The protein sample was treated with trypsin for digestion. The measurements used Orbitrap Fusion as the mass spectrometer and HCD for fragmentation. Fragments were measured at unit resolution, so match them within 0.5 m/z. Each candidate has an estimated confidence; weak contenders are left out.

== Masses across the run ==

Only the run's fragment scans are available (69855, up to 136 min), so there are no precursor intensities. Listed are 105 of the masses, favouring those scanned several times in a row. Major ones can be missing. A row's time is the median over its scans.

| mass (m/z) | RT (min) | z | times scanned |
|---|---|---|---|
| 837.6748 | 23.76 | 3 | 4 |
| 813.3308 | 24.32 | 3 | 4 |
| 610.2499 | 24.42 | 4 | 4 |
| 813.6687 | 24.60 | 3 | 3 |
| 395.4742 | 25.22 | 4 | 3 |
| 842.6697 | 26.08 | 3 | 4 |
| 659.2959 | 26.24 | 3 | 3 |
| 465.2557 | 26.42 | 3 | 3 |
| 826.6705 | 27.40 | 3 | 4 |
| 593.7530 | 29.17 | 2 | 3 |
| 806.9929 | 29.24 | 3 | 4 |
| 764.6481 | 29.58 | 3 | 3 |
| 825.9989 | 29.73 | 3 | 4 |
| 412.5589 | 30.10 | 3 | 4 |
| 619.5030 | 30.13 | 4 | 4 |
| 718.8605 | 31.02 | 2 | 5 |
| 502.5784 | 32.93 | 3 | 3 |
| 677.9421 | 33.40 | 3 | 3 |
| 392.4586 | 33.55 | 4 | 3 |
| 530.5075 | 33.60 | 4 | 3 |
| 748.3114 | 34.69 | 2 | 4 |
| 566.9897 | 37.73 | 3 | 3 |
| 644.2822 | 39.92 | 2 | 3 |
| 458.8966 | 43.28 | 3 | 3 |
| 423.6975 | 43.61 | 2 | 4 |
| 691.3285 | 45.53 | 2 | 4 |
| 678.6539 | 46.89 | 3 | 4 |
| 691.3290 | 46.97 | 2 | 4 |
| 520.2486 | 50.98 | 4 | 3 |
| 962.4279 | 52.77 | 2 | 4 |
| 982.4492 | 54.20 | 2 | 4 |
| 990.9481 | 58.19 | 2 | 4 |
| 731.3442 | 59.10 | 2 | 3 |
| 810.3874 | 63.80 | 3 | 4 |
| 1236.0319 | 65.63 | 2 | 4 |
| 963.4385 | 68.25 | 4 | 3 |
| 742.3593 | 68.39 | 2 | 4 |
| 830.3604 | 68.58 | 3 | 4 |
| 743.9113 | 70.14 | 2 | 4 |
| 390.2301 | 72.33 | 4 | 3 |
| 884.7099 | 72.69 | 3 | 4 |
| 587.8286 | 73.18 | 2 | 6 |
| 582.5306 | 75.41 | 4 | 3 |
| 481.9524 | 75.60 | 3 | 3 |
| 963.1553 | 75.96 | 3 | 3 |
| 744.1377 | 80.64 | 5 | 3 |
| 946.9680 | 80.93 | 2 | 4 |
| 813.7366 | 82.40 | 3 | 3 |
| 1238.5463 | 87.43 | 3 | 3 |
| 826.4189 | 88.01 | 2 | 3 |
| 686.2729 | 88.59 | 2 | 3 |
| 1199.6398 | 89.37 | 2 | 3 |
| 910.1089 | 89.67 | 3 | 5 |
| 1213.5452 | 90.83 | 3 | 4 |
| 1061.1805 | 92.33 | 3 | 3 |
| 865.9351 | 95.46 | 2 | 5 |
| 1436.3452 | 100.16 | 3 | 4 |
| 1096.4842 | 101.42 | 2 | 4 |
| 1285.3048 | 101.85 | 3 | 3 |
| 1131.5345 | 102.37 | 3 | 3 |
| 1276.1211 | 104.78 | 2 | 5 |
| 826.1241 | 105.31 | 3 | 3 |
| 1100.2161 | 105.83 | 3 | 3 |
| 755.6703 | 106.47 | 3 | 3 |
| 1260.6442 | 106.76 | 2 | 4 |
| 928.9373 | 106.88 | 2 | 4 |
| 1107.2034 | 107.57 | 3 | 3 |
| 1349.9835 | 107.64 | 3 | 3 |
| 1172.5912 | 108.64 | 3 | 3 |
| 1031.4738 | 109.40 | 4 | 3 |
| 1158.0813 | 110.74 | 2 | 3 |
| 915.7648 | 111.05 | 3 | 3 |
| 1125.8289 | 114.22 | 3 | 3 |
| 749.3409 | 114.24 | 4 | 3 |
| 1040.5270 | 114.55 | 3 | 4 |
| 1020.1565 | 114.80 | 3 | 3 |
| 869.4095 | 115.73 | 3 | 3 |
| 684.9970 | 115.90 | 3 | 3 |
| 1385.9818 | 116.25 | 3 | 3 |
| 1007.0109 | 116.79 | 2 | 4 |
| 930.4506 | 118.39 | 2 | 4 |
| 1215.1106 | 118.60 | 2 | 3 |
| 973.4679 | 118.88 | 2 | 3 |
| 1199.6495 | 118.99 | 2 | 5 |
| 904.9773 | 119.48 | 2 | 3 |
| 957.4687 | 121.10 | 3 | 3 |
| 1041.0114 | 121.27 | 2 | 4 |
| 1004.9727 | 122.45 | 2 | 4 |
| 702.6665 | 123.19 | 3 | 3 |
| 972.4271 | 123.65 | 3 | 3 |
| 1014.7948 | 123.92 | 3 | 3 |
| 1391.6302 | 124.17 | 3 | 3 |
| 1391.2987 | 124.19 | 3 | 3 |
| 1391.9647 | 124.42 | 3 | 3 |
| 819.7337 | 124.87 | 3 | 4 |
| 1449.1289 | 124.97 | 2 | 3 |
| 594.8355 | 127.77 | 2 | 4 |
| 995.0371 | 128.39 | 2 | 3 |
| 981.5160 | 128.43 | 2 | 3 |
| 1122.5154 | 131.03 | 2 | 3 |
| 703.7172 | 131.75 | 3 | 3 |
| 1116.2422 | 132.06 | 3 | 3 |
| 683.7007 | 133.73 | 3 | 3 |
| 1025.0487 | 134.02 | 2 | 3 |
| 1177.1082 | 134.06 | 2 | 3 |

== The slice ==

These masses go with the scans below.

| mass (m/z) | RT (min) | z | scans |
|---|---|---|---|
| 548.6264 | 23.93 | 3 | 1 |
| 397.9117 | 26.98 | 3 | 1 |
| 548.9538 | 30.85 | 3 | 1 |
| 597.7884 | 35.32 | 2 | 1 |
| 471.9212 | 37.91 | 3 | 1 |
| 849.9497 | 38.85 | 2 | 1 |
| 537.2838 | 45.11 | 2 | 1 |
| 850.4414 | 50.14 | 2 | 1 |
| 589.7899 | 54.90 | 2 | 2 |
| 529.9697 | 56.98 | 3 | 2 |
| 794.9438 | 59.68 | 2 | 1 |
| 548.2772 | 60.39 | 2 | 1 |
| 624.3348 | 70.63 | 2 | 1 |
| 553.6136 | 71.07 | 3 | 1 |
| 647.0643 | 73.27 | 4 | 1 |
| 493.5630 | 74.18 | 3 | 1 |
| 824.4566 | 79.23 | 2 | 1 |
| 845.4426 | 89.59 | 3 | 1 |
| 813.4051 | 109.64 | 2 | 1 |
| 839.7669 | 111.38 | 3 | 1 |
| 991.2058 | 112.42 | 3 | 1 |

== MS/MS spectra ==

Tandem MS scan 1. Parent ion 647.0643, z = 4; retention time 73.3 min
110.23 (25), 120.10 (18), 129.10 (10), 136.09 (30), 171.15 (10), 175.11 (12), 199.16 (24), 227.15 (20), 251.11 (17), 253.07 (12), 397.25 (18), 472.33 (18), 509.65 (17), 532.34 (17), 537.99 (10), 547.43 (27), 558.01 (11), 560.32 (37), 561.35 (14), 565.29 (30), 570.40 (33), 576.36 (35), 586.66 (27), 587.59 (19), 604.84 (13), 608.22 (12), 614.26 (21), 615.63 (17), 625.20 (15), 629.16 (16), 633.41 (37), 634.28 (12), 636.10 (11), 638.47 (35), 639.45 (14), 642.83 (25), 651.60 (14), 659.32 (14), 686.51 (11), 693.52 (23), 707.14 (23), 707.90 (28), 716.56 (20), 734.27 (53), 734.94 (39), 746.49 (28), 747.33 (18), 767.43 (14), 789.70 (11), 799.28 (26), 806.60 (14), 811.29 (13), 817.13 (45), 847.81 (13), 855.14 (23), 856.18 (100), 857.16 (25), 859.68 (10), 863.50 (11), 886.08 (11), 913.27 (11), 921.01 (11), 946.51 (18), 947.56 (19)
Annotation: 175.11 (y1 +R), 532.34 (y5), 633.41 (y6 +T), 746.49 (y7 +L), 859.68 (y8 +I), 817.13 (y22+++), 253.07 (b2 +HD), 565.29 (b10++), 576.36 (b15+++), 946.51 (y9 or y17++), 642.83 (precursor-H2O++++), 120.10 (F immonium), 634.28 (y6 isotope)
Candidates, best first:
1) HDADRVCGFQFHPESILTTQGAR: 0.90

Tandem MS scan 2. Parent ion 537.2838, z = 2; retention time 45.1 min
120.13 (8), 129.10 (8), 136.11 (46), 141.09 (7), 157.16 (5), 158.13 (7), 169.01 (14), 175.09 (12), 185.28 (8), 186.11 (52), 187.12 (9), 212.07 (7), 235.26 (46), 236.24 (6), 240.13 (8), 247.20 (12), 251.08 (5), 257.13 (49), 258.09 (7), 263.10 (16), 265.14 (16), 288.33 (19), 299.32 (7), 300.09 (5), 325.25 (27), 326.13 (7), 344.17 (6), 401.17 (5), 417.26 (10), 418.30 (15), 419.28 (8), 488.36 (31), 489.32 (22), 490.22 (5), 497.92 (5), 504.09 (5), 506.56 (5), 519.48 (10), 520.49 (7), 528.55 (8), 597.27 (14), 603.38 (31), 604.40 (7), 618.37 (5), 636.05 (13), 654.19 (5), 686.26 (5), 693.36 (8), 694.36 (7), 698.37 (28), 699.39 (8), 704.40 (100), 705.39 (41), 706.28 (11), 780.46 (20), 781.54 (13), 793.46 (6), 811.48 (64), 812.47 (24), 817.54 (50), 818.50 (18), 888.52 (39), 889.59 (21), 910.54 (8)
Annotation: 175.09 (y1 +R), 288.33 (y2 +L), 417.26 (y3 +E), 488.36 (y4 +A), 603.38 (y5 +D), 704.40 (y6 +T), 817.54 (y7 +L), 888.52 (y8 +A), 186.11 (b2 +AN), 257.13 (b3 +A), 157.16 (y1-H2O), 169.01 (b2-NH3), 240.13 (b3-NH3), 604.40 (y5 isotope), 705.39 (y6 isotope), 818.50 (y7 isotope), 889.59 (y8 isotope)
Candidates, best first:
1) ANALTDAELR: 0.99

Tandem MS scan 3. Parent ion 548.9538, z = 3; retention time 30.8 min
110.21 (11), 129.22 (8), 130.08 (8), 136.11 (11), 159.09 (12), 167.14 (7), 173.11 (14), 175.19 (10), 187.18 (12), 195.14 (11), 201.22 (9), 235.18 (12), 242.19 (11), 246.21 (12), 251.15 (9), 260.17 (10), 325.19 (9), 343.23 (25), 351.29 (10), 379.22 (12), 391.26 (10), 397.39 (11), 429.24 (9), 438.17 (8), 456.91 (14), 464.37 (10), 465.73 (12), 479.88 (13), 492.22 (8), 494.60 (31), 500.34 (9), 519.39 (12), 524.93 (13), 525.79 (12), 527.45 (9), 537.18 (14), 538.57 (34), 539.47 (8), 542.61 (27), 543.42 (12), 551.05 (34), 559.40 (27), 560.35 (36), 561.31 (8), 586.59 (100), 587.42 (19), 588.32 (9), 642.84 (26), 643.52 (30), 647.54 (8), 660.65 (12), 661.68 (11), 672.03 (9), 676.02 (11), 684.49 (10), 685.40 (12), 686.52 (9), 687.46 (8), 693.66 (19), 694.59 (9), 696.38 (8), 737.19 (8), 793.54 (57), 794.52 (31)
Annotation: 175.19 (y1 +R), 559.40 (y5), 696.38 (y6 +H), 793.54 (y7 +P), 465.73 (y8++ +H), 494.60 (y9++ +G), 551.05 (y10++ +I), 586.59 (y11++ +A), 642.84 (y12++ +I), 693.66 (y13++ +T), 737.19 (y14++ +S), 173.11 (b2 +N[+0.9840]G), 260.17 (b3 +S), 242.19 (b3-H2O), 343.23 (b4-H2O), 110.21 (H immonium), 794.52 (y7 isotope)
Candidates, best first:
1) N[+0.9840]GSTIAIGHPHPSTVR: 0.98

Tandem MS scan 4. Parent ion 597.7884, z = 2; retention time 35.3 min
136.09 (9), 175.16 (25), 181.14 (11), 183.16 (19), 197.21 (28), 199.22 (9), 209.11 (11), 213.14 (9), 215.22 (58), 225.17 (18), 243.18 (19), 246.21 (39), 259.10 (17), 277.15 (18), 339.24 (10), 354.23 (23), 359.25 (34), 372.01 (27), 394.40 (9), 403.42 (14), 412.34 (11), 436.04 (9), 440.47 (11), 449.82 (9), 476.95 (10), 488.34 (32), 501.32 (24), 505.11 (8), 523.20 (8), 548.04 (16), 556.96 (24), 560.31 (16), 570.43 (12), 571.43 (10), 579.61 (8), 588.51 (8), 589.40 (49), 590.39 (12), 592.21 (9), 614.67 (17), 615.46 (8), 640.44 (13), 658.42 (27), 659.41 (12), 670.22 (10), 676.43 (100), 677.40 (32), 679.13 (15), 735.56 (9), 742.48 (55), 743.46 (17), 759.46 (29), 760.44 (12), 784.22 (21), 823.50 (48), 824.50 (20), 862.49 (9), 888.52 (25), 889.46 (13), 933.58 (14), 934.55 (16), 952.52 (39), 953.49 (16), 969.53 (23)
Annotation: 175.16 (y1 +R), 246.21 (y2 +A), 359.25 (y3 +I), 488.34 (y4 +E), 589.40 (y5 +T), 676.43 (y6 +S), 823.50 (y7 +M[+15.9949]), 412.34 (y7++), 952.52 (y8 +E), 476.95 (y8++), 243.18 (b2 +EL), 658.42 (y6-H2O), 225.17 (b2-H2O), 354.23 (b3-H2O), 501.32 (b4-H2O), 215.22 (a2), 590.39 (y5 isotope), 677.40 (y6 isotope), 824.50 (y7 isotope), 953.49 (y8 isotope)
Candidates, best first:
1) ELEM[+15.9949]STEIAR: 0.99

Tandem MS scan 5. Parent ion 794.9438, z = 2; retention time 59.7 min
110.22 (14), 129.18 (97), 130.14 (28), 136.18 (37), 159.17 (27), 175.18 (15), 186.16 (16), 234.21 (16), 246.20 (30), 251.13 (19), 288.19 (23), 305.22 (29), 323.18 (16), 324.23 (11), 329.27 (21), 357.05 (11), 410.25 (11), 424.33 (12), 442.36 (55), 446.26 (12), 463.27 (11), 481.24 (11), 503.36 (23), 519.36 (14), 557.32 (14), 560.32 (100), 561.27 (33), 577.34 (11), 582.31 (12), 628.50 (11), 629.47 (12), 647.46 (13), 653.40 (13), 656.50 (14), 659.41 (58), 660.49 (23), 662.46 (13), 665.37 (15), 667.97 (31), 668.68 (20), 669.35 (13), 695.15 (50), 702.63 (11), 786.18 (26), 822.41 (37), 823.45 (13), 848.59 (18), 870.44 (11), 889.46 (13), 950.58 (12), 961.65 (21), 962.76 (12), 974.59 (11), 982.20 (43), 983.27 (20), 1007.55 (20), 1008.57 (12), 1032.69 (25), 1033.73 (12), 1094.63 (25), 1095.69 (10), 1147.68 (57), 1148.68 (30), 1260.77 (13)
Annotation: 234.21 (y2 +SK), 305.22 (y3 +A), 519.36 (y5 +TI), 848.59 (y8 +ETV), 961.65 (y9 +L), 1032.69 (y10 +A), 1147.68 (y11 +N[+0.9840]), 1260.77 (y12 +I), 695.15 (y13++ +K), 329.27 (b3 +AEK), 442.36 (b4 +I), 557.32 (b5 +N[+0.9840]), 628.50 (b6 +A), 870.44 (b8 +LE), 129.18 (y1-H2O), 288.19 (y3-NH3), 424.33 (b4-H2O), 786.18 (precursor-H2O++), 962.76 (y9 isotope), 1033.73 (y10 isotope), 1148.68 (y11 isotope)
Candidates, best first:
1) AEKIN[+0.9840]ALETVTIASK: 0.99

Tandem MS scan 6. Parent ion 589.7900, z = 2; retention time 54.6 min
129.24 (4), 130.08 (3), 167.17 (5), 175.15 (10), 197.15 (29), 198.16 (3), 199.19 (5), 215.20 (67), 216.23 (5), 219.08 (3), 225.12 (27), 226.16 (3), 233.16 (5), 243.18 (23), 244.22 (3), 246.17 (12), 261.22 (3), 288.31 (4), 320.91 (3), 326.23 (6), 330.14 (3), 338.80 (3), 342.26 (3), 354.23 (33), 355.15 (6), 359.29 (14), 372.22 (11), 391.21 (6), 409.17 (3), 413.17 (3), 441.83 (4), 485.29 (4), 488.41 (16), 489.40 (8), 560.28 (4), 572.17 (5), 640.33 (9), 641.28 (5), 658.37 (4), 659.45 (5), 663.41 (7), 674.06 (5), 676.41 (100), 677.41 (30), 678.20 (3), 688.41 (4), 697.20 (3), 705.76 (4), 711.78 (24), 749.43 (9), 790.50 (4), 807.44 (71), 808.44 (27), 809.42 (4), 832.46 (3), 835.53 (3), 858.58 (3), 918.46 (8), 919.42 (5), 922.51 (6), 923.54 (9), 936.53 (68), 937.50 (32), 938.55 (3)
Relative to scan 4, this peptide measures about 16.00 Da lighter. The peaks in common include that scan's b2, y1, y2, y3, y4 and y6. Shifted by that mass: scan 4's y7 to 807.44, y8 to 936.53.
Annotation: 175.15 (y1 +R), 246.17 (y2 +A), 359.29 (y3 +I), 488.41 (y4 +E), 676.41 (y6 +ST), 338.80 (y6++), 807.44 (y7 +M), 936.53 (y8 +E), 243.18 (b2 +EL), 372.22 (b3 +E), 342.26 (y3-NH3), 658.37 (y6-H2O), 659.45 (y6-NH3), 790.50 (y7-NH3), 918.46 (y8-H2O), 225.12 (b2-H2O), 354.23 (b3-H2O), 485.29 (b4-H2O), 215.20 (a2), 355.15 (b3-H2O isotope), 677.41 (y6 isotope), 808.44 (y7 isotope), 937.50 (y8 isotope)
Candidates, best first:
1) ELEMSTEIAR: 0.99

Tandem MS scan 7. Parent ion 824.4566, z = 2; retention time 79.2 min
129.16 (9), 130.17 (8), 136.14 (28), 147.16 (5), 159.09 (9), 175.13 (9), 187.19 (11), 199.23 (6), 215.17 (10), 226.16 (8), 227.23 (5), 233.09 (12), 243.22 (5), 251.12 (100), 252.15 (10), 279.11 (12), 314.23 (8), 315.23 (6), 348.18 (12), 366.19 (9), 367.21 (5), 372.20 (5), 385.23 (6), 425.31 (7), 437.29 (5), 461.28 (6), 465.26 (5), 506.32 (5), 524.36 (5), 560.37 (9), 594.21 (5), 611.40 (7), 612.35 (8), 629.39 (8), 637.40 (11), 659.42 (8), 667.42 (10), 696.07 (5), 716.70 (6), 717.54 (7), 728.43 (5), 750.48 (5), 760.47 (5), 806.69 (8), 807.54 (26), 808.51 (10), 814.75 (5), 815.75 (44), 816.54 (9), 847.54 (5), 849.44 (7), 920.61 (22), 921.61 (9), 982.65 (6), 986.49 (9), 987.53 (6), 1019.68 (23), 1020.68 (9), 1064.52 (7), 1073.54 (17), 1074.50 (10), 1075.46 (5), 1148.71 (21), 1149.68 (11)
Annotation: 175.13 (y1 +R), 425.31 (y3 +SY), 524.36 (y4 +V), 637.40 (y5 +L), 750.48 (y6 +I), 807.54 (y7 +G), 920.61 (y8 +L), 1019.68 (y9 +V), 1148.71 (y10 +E), 696.07 (y12++ +NK), 187.19 (b2 +EG), 372.20 (b4 +AN), 629.39 (b6 +KE), 728.43 (b7 +V), 611.40 (b6-H2O), 612.35 (b6-NH3), 159.09 (a2), 815.75 (precursor-H2O++), 136.14 (Y immonium), 808.51 (y7 isotope), 921.61 (y8 isotope), 1020.68 (y9 isotope), 1149.68 (y10 isotope)
Candidates, best first:
1) EGANKEVLGILVSYR: 0.99

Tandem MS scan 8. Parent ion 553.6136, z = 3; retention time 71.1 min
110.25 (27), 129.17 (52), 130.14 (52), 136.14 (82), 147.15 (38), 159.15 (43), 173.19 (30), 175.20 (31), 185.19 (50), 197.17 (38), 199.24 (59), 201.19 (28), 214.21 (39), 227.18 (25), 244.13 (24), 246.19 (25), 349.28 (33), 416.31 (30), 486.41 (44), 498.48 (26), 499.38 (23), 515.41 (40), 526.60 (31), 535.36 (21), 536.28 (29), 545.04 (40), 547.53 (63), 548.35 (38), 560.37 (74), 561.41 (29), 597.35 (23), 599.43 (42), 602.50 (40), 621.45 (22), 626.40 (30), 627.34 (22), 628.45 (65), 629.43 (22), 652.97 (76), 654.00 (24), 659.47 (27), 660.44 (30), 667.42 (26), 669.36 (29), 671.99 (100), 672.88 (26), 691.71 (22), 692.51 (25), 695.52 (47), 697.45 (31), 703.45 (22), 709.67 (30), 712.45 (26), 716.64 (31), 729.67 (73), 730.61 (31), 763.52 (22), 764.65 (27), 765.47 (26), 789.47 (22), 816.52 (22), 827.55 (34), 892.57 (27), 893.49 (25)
Annotation: 147.15 (y1 +K), 349.28 (y3 +AM), 175.20 (y3++), 486.41 (y4 +H), 599.43 (y5 +L), 712.45 (y6 +I), 827.55 (y7 +D), 545.04 (y9++ +NM[+15.9949]), 602.50 (y10++ +D), 652.97 (y11++ +T), 709.67 (y12++ +L), 691.71 (b12++), 129.17 (y1-H2O), 667.42 (b6-H2O), 214.21 (a2), 110.25 (H immonium)
Candidates, best first:
1) QLLTDNM[+15.9949]DILHAMK: 0.99

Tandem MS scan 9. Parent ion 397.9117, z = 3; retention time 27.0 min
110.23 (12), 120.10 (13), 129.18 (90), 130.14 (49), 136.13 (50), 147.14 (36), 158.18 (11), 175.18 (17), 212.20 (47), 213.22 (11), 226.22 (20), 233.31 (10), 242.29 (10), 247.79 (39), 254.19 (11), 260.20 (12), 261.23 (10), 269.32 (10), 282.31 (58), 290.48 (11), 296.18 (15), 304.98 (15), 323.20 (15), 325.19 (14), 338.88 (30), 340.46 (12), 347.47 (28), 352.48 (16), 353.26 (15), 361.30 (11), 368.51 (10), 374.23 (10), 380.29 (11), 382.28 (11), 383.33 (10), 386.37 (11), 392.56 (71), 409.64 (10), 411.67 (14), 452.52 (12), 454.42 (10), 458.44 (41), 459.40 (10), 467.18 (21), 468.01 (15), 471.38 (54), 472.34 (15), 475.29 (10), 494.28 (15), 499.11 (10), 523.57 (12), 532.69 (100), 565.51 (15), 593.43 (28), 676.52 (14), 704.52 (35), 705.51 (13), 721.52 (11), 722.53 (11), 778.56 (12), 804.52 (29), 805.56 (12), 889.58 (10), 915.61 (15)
Annotation: 147.14 (y1 +K), 260.20 (y2 +L), 374.23 (y3 +N), 471.38 (y4 +P), 778.56 (y7 +PPL), 532.69 (y9++ +ER), 304.98 (b5++), 721.52 (b6 +L), 361.30 (b6++), 129.18 (y1-H2O), 494.28 (b4-NH3), 523.57 (b9++ or y9-H2O++), 472.34 (y4 isotope)
Candidates, best first:
1) KERPPLPNLK: 0.99

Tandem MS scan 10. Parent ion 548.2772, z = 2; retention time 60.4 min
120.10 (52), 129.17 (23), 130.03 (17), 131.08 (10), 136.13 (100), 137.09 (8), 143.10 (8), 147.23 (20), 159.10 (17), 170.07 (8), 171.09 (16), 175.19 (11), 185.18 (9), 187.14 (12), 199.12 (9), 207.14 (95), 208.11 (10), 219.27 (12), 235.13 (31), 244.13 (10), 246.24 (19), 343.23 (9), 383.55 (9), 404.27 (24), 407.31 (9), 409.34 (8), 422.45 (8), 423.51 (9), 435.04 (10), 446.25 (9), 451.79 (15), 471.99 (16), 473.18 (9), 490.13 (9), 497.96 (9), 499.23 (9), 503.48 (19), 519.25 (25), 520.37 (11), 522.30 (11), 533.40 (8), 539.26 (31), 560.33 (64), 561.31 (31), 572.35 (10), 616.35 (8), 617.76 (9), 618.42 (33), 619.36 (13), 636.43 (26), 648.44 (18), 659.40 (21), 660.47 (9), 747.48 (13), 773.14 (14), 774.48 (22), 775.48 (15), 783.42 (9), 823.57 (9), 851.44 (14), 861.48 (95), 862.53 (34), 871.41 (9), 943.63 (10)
Annotation: 147.23 (y1 +K), 404.27 (y3 +WA), 519.25 (y4 +D), 618.42 (y5 +V), 774.48 (y7 +GV), 861.48 (y8 +S), 235.13 (b2 +AY), 129.17 (y1-H2O), 207.14 (a2), 539.26 (precursor-H2O++), 136.13 (Y immonium), 159.10 (W immonium), 520.37 (y4 isotope), 619.36 (y5 isotope), 862.53 (y8 isotope)
Candidates, best first:
1) AYSGVVDWAK: 0.99

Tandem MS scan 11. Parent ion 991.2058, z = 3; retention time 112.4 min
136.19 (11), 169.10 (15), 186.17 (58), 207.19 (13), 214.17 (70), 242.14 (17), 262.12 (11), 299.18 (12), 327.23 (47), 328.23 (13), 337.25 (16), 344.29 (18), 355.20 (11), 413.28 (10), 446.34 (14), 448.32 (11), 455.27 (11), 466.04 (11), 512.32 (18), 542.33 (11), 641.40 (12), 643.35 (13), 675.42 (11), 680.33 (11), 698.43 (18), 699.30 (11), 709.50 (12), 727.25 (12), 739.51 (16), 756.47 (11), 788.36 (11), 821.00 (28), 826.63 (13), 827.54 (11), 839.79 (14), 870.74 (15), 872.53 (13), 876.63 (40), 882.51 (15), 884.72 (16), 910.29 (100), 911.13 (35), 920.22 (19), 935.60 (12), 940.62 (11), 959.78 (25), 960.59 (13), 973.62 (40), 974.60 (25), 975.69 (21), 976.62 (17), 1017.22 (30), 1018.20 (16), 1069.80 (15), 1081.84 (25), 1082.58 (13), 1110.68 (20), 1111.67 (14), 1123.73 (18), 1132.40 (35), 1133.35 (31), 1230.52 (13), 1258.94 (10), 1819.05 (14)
Annotation: 262.12 (y2 +DK), 446.34 (y4 +IA), 876.63 (y8), 973.62 (y9 +P), 1110.68 (y10 +H), 1819.05 (y17), 910.29 (y17++), 959.78 (y18++ +V), 1017.22 (y19++ +D), 1081.84 (y20++ +E), 1132.40 (y21++ +T), 788.36 (y22+++ +V), 1230.52 (y23++ +P), 1258.94 (y24++ +G), 839.79 (y24+++), 882.51 (y25+++ +Q), 920.22 (y26+++ +L), 214.17 (b2 +NV), 327.23 (b3 +L), 455.27 (b4 +Q), 512.32 (b5 +G), 186.17 (a2), 299.18 (a3), 974.60 (y9 isotope), 1111.67 (y10 isotope)
Candidates, best first:
1) NVLQGPVTEDVPASVLQLHPSLMVIADK via the M+1 peak: 0.99

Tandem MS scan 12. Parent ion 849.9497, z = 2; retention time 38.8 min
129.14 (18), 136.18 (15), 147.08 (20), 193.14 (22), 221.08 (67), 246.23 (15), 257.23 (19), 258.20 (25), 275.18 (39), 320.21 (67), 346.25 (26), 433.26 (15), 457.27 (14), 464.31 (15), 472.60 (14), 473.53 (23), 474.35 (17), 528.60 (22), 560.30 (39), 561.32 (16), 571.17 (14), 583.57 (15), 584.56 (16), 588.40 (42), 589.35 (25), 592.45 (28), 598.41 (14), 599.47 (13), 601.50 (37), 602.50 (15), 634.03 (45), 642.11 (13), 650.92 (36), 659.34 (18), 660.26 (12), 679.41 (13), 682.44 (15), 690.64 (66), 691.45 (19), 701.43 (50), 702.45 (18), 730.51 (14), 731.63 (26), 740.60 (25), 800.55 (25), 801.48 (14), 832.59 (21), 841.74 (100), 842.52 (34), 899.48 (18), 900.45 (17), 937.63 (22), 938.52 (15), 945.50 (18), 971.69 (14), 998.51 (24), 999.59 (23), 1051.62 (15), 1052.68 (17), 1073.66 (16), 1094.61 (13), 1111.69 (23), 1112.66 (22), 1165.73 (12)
Annotation: 147.08 (y1 +K), 275.18 (y2 +Q), 346.25 (y3 +A), 474.35 (y4 +Q), 588.40 (y5 +N), 701.43 (y6 +I), 800.55 (y7 +V), 937.63 (y8 +H), 1051.62 (y9 +N), 1165.73 (y10 +N), 583.57 (y10++), 634.03 (y11++ +T), 690.64 (y12++ +L), 221.08 (b2 +GY), 320.21 (b3 +V), 433.26 (b4 +L), 899.48 (b8), 998.51 (b9 +V), 1111.69 (b10 +I), 129.14 (y1-H2O), 257.23 (y2-H2O), 258.20 (y2-NH3), 457.27 (y4-NH3), 1094.61 (b10-NH3), 193.14 (a2), 136.18 (Y immonium), 702.45 (y6 isotope), 801.48 (y7 isotope), 938.52 (y8 isotope)
Candidates, best first:
1) GYVLTNNHVINQAQK: 0.99

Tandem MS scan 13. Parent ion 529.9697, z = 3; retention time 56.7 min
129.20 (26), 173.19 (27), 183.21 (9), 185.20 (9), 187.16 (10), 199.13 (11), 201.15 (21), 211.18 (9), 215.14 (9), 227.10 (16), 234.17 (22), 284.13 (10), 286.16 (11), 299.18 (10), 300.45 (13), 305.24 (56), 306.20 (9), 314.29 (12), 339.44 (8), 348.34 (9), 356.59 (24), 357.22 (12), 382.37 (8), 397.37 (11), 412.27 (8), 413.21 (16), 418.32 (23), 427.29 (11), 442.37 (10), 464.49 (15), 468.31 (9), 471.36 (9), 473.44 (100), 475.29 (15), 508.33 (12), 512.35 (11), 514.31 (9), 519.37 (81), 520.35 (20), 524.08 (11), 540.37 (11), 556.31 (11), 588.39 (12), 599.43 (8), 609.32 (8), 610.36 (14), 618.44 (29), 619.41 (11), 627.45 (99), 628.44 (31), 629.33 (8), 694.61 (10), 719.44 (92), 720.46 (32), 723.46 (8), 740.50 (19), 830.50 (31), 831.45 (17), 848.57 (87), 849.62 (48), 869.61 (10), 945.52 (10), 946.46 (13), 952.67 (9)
Against scan 5, this peptide measures about 0.99 Da lighter. Shared peaks include that scan's b4, y2, y3, y5 and y8.
Annotation: 234.17 (y2 +SK), 305.24 (y3 +A), 418.32 (y4 +I), 519.37 (y5 +T), 618.44 (y6 +V), 719.44 (y7 +T), 848.57 (y8 +E), 694.61 (y13++), 201.15 (b2 +AE), 442.37 (b4 +KI), 556.31 (b5 +N), 627.45 (b6 +A), 314.29 (b6++), 740.50 (b7 +L), 869.61 (b8 +E), 129.20 (y1-H2O), 609.32 (b6-H2O), 610.36 (b6-NH3), 723.46 (b7-NH3), 173.19 (a2), 599.43 (a6), 524.08 (precursor-H2O+++), 520.35 (y5 isotope), 619.41 (y6 isotope), 628.44 (b6 isotope), 720.46 (y7 isotope), 849.62 (y8 isotope)
Candidates, best first:
1) AEKINALETVTIASK: 0.99

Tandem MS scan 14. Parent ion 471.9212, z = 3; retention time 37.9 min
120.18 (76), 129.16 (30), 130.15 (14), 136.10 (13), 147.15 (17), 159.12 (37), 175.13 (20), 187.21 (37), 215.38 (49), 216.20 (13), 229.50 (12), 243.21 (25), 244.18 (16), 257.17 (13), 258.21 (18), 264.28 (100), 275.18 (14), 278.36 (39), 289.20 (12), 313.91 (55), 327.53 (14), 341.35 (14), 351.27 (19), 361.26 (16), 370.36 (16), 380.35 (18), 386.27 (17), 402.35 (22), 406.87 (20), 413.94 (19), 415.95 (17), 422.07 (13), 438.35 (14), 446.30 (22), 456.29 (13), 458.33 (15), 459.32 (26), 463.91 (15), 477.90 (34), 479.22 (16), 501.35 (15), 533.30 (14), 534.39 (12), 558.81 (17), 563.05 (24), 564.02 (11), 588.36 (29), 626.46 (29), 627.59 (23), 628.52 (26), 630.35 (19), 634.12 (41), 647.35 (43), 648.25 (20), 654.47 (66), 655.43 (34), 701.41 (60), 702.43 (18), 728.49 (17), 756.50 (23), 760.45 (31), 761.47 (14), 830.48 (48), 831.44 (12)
Annotation: 147.15 (y1 +K), 275.18 (y2 +Q), 533.30 (y4 +EE), 647.35 (y5 +N), 760.45 (y6 +L), 634.12 (y11++), 361.26 (b3 +FGR), 458.33 (b4 +P), 278.36 (b5++ +P), 654.47 (b6 +V), 129.16 (y1-H2O), 257.17 (y2-H2O), 386.27 (y3-H2O), 630.35 (y5-NH3), 187.21 (b2-H2O), 120.18 (F immonium), 648.25 (y5 isotope), 655.43 (b6 isotope), 761.47 (y6 isotope)
Candidates, best first:
1) FGRPPVLNEEQK: 0.99

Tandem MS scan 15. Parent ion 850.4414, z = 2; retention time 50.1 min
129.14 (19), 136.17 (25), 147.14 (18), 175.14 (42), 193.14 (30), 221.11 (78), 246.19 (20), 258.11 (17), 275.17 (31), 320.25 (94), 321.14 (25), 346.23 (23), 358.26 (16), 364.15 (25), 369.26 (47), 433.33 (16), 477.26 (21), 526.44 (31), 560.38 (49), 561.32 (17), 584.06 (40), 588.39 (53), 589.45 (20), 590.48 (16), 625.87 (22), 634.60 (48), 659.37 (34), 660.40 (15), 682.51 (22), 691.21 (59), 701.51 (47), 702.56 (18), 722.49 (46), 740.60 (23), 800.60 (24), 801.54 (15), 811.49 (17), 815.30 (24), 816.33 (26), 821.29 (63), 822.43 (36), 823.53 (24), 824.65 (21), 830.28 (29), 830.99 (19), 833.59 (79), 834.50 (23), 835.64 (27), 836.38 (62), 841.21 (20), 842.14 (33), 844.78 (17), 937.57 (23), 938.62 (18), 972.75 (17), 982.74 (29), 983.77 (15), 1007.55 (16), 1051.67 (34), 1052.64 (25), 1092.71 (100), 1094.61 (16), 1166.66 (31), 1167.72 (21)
Relative to scan 12, this peptide measures about 0.98 Da heavier. Shared peaks include scan 12's y2, y3, y5, y6, y7, y8, y9 and y10++.
Annotation: 147.14 (y1 +K), 275.17 (y2 +Q), 346.23 (y3 +A), 588.39 (y5 +NQ), 701.51 (y6 +I), 800.60 (y7 +V), 937.57 (y8 +H), 1051.67 (y9 +N), 526.44 (y9++), 1166.66 (y10 +N[+0.9840]), 584.06 (y10++), 634.60 (y11++ +T), 691.21 (y12++ +L), 740.60 (y13++ +V), 221.11 (b2 +GY), 320.25 (b3 +V), 433.33 (b4 +L), 129.14 (y1-H2O), 1094.61 (b10-H2O), 193.14 (a2), 136.17 (Y immonium), 589.45 (y5 isotope), 702.56 (y6 isotope), 801.54 (y7 isotope), 1052.64 (y9 isotope), 1167.72 (y10 isotope)
Candidates, best first:
1) GYVLTN[+0.9840]NHVINQAQK: 0.70
2) GYVLTNN[+0.9840]HVINQAQK: 0.25
The site of the modification is ambiguous.

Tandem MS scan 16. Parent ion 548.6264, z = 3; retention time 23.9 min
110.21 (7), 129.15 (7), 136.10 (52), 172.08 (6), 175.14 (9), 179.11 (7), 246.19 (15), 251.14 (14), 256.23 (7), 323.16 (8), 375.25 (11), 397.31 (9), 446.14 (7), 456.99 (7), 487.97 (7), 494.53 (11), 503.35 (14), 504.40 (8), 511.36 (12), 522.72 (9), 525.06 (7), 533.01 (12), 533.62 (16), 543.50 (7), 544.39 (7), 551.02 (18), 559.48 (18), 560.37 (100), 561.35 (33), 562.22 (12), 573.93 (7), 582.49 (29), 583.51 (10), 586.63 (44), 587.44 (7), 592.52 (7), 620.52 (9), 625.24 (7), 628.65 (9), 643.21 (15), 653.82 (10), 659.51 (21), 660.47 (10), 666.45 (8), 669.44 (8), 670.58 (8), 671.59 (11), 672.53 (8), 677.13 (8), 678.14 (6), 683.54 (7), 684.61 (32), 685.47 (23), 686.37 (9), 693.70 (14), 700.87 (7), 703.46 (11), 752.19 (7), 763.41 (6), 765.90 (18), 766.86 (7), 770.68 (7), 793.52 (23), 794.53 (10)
Compared with scan 3, the neutral mass is about 0.98 Da lighter. The peaks in common include that scan's y1, y5, y7, y9++, y10++, y11++, y12++ and y13++.
Annotation: 175.14 (y1 +R), 375.25 (y3 +TV), 559.48 (y5 +PS), 793.52 (y7 +PH), 397.31 (y7++), 494.53 (y9++ +GH), 551.02 (y10++ +I), 586.63 (y11++ +A), 643.21 (y12++ +I), 693.70 (y13++ +T), 765.90 (y15++ +GS), 172.08 (b2 +NG), 544.39 (b6), 543.50 (b11++), 256.23 (y2-H2O), 684.61 (y13-H2O++), 677.13 (b14-H2O++), 110.21 (H immonium), 794.53 (y7 isotope)
Candidates, best first:
1) NGSTIAIGHPHPSTVR: 0.99

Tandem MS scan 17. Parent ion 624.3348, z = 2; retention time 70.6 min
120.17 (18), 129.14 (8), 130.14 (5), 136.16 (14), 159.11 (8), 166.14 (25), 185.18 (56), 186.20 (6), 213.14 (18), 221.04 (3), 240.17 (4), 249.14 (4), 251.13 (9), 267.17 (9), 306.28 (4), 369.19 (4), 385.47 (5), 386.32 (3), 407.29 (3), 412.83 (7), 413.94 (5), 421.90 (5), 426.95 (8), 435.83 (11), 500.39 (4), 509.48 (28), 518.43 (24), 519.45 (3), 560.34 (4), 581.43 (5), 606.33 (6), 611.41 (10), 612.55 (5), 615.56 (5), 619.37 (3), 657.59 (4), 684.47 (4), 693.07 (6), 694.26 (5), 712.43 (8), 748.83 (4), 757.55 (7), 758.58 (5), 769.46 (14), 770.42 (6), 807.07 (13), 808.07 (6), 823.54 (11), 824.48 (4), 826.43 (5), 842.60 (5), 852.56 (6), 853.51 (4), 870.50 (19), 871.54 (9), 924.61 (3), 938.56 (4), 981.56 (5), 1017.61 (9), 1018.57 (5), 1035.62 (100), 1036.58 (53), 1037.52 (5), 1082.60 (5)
Annotation: 166.14 (y1 +F), 267.17 (y2 +T), 938.56 (y8), 1035.62 (y9 +P), 518.43 (y9++), 213.14 (b2 +VL), 581.43 (b5 +PDR), 924.61 (b8 +IET), 981.56 (b9 +G), 1082.60 (b10 +T), 249.14 (y2-H2O), 306.28 (y3-H2O), 1017.61 (y9-H2O), 509.48 (y9-H2O++), 185.18 (a2), 823.54 (b7 or y7), 615.56 (precursor-H2O++), 120.17 (F immonium), 1036.58 (y9 isotope)
Candidates, best first:
1) VLPDRIETGTF: 0.99

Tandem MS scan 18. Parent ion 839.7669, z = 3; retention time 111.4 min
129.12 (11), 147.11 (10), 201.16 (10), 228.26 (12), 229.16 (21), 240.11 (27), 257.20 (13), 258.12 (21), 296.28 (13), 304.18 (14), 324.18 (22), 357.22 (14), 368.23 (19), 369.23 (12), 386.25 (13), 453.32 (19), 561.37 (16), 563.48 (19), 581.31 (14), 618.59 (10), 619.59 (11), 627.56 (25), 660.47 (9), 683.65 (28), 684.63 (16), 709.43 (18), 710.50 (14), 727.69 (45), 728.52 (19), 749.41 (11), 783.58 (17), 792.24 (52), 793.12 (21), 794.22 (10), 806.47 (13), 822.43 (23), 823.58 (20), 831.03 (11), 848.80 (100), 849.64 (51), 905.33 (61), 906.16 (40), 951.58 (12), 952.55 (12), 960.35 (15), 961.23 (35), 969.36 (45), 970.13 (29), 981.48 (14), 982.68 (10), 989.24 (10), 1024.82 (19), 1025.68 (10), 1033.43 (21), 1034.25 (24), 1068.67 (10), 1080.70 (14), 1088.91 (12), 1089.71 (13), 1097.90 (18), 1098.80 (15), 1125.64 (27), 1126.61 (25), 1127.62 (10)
Annotation: 304.18 (y2 +ER), 561.37 (y4 +KE), 660.47 (y5 +V), 981.48 (y8 +GTY), 1068.67 (y9 +S), 1125.64 (y10 +G), 627.56 (y11++ +Q), 727.69 (y13++ +SI), 792.24 (y14++ +E), 848.80 (y15++ +L), 905.33 (y16++ +I), 969.36 (y17++ +Q), 1033.43 (y18++ +Q), 1097.90 (y19++ +E), 324.18 (b3 +[-17.0265]-QLV), 453.32 (b4 +E), 581.31 (b5 +Q), 709.43 (b6 +Q), 822.43 (b7 +I), 806.47 (y6-NH3), 1034.25 (b19-H2O++), 296.28 (a3), 563.48 (y10++ or b5-H2O), 982.68 (y8 isotope)
Candidates, best first:
1) [-17.0265]-QLVEQQILESIQGSGTYVKEER: 0.99

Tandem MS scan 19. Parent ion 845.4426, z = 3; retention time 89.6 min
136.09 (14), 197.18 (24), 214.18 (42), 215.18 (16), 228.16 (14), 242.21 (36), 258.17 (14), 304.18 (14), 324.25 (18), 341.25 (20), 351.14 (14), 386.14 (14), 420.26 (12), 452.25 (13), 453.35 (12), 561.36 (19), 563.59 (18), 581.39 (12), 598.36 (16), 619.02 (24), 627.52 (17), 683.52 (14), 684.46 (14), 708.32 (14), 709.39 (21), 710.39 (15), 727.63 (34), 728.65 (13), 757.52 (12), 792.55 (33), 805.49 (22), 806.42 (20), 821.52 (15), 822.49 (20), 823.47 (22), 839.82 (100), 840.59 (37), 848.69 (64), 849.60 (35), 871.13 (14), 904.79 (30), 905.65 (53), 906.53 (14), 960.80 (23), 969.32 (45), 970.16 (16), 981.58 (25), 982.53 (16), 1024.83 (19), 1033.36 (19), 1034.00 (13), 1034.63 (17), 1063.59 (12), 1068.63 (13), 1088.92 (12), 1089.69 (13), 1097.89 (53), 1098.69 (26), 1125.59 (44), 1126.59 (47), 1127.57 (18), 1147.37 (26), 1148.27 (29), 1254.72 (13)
Relative to scan 18, this peptide measures about 17.03 Da heavier. Recurring here: that scan's y9, y10, y11++, y13++, y15++, y17++, y18++ and y19++. Shifted by that mass: scan 18's b3 to 341.25, b5 to 598.36.
Annotation: 304.18 (y2 +ER), 561.36 (y4 +KE), 823.47 (y6 +YV), 981.58 (y8 +GT), 1068.63 (y9 +S), 1125.59 (y10 +G), 627.52 (y11++ +Q), 727.63 (y13++ +SI), 848.69 (y15++ +LE), 904.79 (y16++ +I), 969.32 (y17++ +Q), 1033.36 (y18++ +Q), 1097.89 (y19++ +E), 1147.37 (y20++ +V), 242.21 (b2 +QL), 341.25 (b3 +V), 598.36 (b5 +EQ), 805.49 (y6-H2O), 324.25 (b3-NH3), 452.25 (b4-H2O), 709.39 (b6-NH3), 821.52 (b7-H2O), 822.49 (b7-NH3), 1063.59 (b9-H2O), 214.18 (a2), 839.82 (precursor-H2O+++), 136.09 (Y immonium), 982.53 (y8 isotope)
Candidates, best first:
1) QLVEQQILESIQGSGTYVKEER: 0.99

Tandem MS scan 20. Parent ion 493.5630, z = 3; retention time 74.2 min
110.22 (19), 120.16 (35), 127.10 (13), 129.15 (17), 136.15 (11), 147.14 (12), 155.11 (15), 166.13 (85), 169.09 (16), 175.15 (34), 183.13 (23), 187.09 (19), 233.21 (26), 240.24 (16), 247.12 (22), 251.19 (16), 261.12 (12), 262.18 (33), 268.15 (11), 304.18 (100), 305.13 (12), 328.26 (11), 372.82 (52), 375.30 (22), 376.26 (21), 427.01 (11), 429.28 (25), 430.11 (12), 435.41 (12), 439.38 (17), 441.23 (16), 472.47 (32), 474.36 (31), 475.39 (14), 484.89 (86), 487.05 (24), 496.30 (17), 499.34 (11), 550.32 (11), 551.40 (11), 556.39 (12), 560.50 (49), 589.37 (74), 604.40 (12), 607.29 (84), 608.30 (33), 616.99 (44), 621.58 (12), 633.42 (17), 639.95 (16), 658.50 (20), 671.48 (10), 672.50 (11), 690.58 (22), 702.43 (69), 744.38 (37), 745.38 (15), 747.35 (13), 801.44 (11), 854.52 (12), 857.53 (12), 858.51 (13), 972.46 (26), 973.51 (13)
Annotation: 175.15 (y1 +R), 304.18 (y2 +E), 550.32 (y4 +MD), 607.29 (y5 +G), 744.38 (y6 +H), 372.82 (y6++), 857.53 (y7 +L), 429.28 (y7++), 972.46 (y8 +D), 487.05 (y8++), 560.50 (y9++ +F), 616.99 (y10++ +L), 690.58 (y11++ +M[+15.9949]), 247.12 (b2 +VM[+15.9949]), 110.22 (H immonium), 120.16 (F immonium), 608.30 (y5 isotope), 745.38 (y6 isotope), 973.51 (y8 isotope)
Candidates, best first:
1) VM[+15.9949]LFDLHGMDER: 0.99

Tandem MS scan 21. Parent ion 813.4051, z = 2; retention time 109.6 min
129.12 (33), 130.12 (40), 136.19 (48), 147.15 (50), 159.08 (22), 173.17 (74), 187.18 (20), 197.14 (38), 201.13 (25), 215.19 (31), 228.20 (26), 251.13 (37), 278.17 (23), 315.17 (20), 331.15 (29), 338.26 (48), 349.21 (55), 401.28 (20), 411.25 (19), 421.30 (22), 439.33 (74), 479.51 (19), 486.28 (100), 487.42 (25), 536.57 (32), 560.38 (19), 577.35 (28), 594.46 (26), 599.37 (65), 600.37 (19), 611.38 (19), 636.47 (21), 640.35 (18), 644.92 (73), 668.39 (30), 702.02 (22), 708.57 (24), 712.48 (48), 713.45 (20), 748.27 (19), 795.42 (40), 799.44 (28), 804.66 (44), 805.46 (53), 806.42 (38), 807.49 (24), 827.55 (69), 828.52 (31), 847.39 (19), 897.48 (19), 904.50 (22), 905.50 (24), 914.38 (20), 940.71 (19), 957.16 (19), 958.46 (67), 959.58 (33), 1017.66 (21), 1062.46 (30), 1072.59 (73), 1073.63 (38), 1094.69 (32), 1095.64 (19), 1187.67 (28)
Against scan 8, the neutral mass is about 33.02 Da lighter. Recurring here: that scan's y1, y3, y4, y5, y6 and y7.
Annotation: 147.15 (y1 +K), 278.17 (y2 +M), 349.21 (y3 +A), 486.28 (y4 +H), 599.37 (y5 +L), 712.48 (y6 +I), 827.55 (y7 +D), 958.46 (y8 +M), 1072.59 (y9 +N), 1187.67 (y10 +D), 594.46 (y10++), 644.92 (y11++ +T), 338.26 (b3 +[-17.0265]-QLL), 439.33 (b4 +T), 668.39 (b6 +DN), 799.44 (b7 +M), 914.38 (b8 +D), 129.12 (y1-H2O), 331.15 (y3-H2O), 421.30 (b4-H2O), 897.48 (b8-NH3), 197.14 (a2), 411.25 (a4), 640.35 (a6), 804.66 (precursor-H2O++), 487.42 (y4 isotope), 600.37 (y5 isotope), 713.45 (y6 isotope), 828.52 (y7 isotope), 959.58 (y8 isotope), 1073.63 (y9 isotope)
Candidates, best first:
1) [-17.0265]-QLLTDNMDILHAMK: 0.99

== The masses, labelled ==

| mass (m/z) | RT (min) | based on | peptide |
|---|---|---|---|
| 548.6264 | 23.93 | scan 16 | NGSTIAIGHPHPSTVR |
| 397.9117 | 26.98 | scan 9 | KERPPLPNLK |
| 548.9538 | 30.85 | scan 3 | N[+0.9840]GSTIAIGHPHPSTVR |
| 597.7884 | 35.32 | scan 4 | ELEM[+15.9949]STEIAR |
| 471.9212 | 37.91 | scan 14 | FGRPPVLNEEQK |
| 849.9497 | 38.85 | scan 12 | GYVLTNNHVINQAQK |
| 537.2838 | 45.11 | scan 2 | ANALTDAELR |
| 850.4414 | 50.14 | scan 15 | GYVLTN[+0.9840]NHVINQAQK (site uncertain) |
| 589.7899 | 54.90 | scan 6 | ELEMSTEIAR |
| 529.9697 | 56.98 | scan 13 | AEKINALETVTIASK |
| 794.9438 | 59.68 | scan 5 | AEKIN[+0.9840]ALETVTIASK |
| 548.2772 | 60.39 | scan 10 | AYSGVVDWAK |
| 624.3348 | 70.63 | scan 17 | VLPDRIETGTF |
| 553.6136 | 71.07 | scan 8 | QLLTDNM[+15.9949]DILHAMK |
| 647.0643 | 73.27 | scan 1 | HDADRVCGFQFHPESILTTQGAR |
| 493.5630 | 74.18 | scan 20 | VM[+15.9949]LFDLHGMDER |
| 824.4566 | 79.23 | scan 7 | EGANKEVLGILVSYR |
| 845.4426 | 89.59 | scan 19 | QLVEQQILESIQGSGTYVKEER |
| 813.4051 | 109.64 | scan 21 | [-17.0265]-QLLTDNMDILHAMK |
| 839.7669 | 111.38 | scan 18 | [-17.0265]-QLVEQQILESIQGSGTYVKEER |
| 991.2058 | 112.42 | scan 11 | NVLQGPVTEDVPASVLQLHPSLMVIADK via the M+1 peak |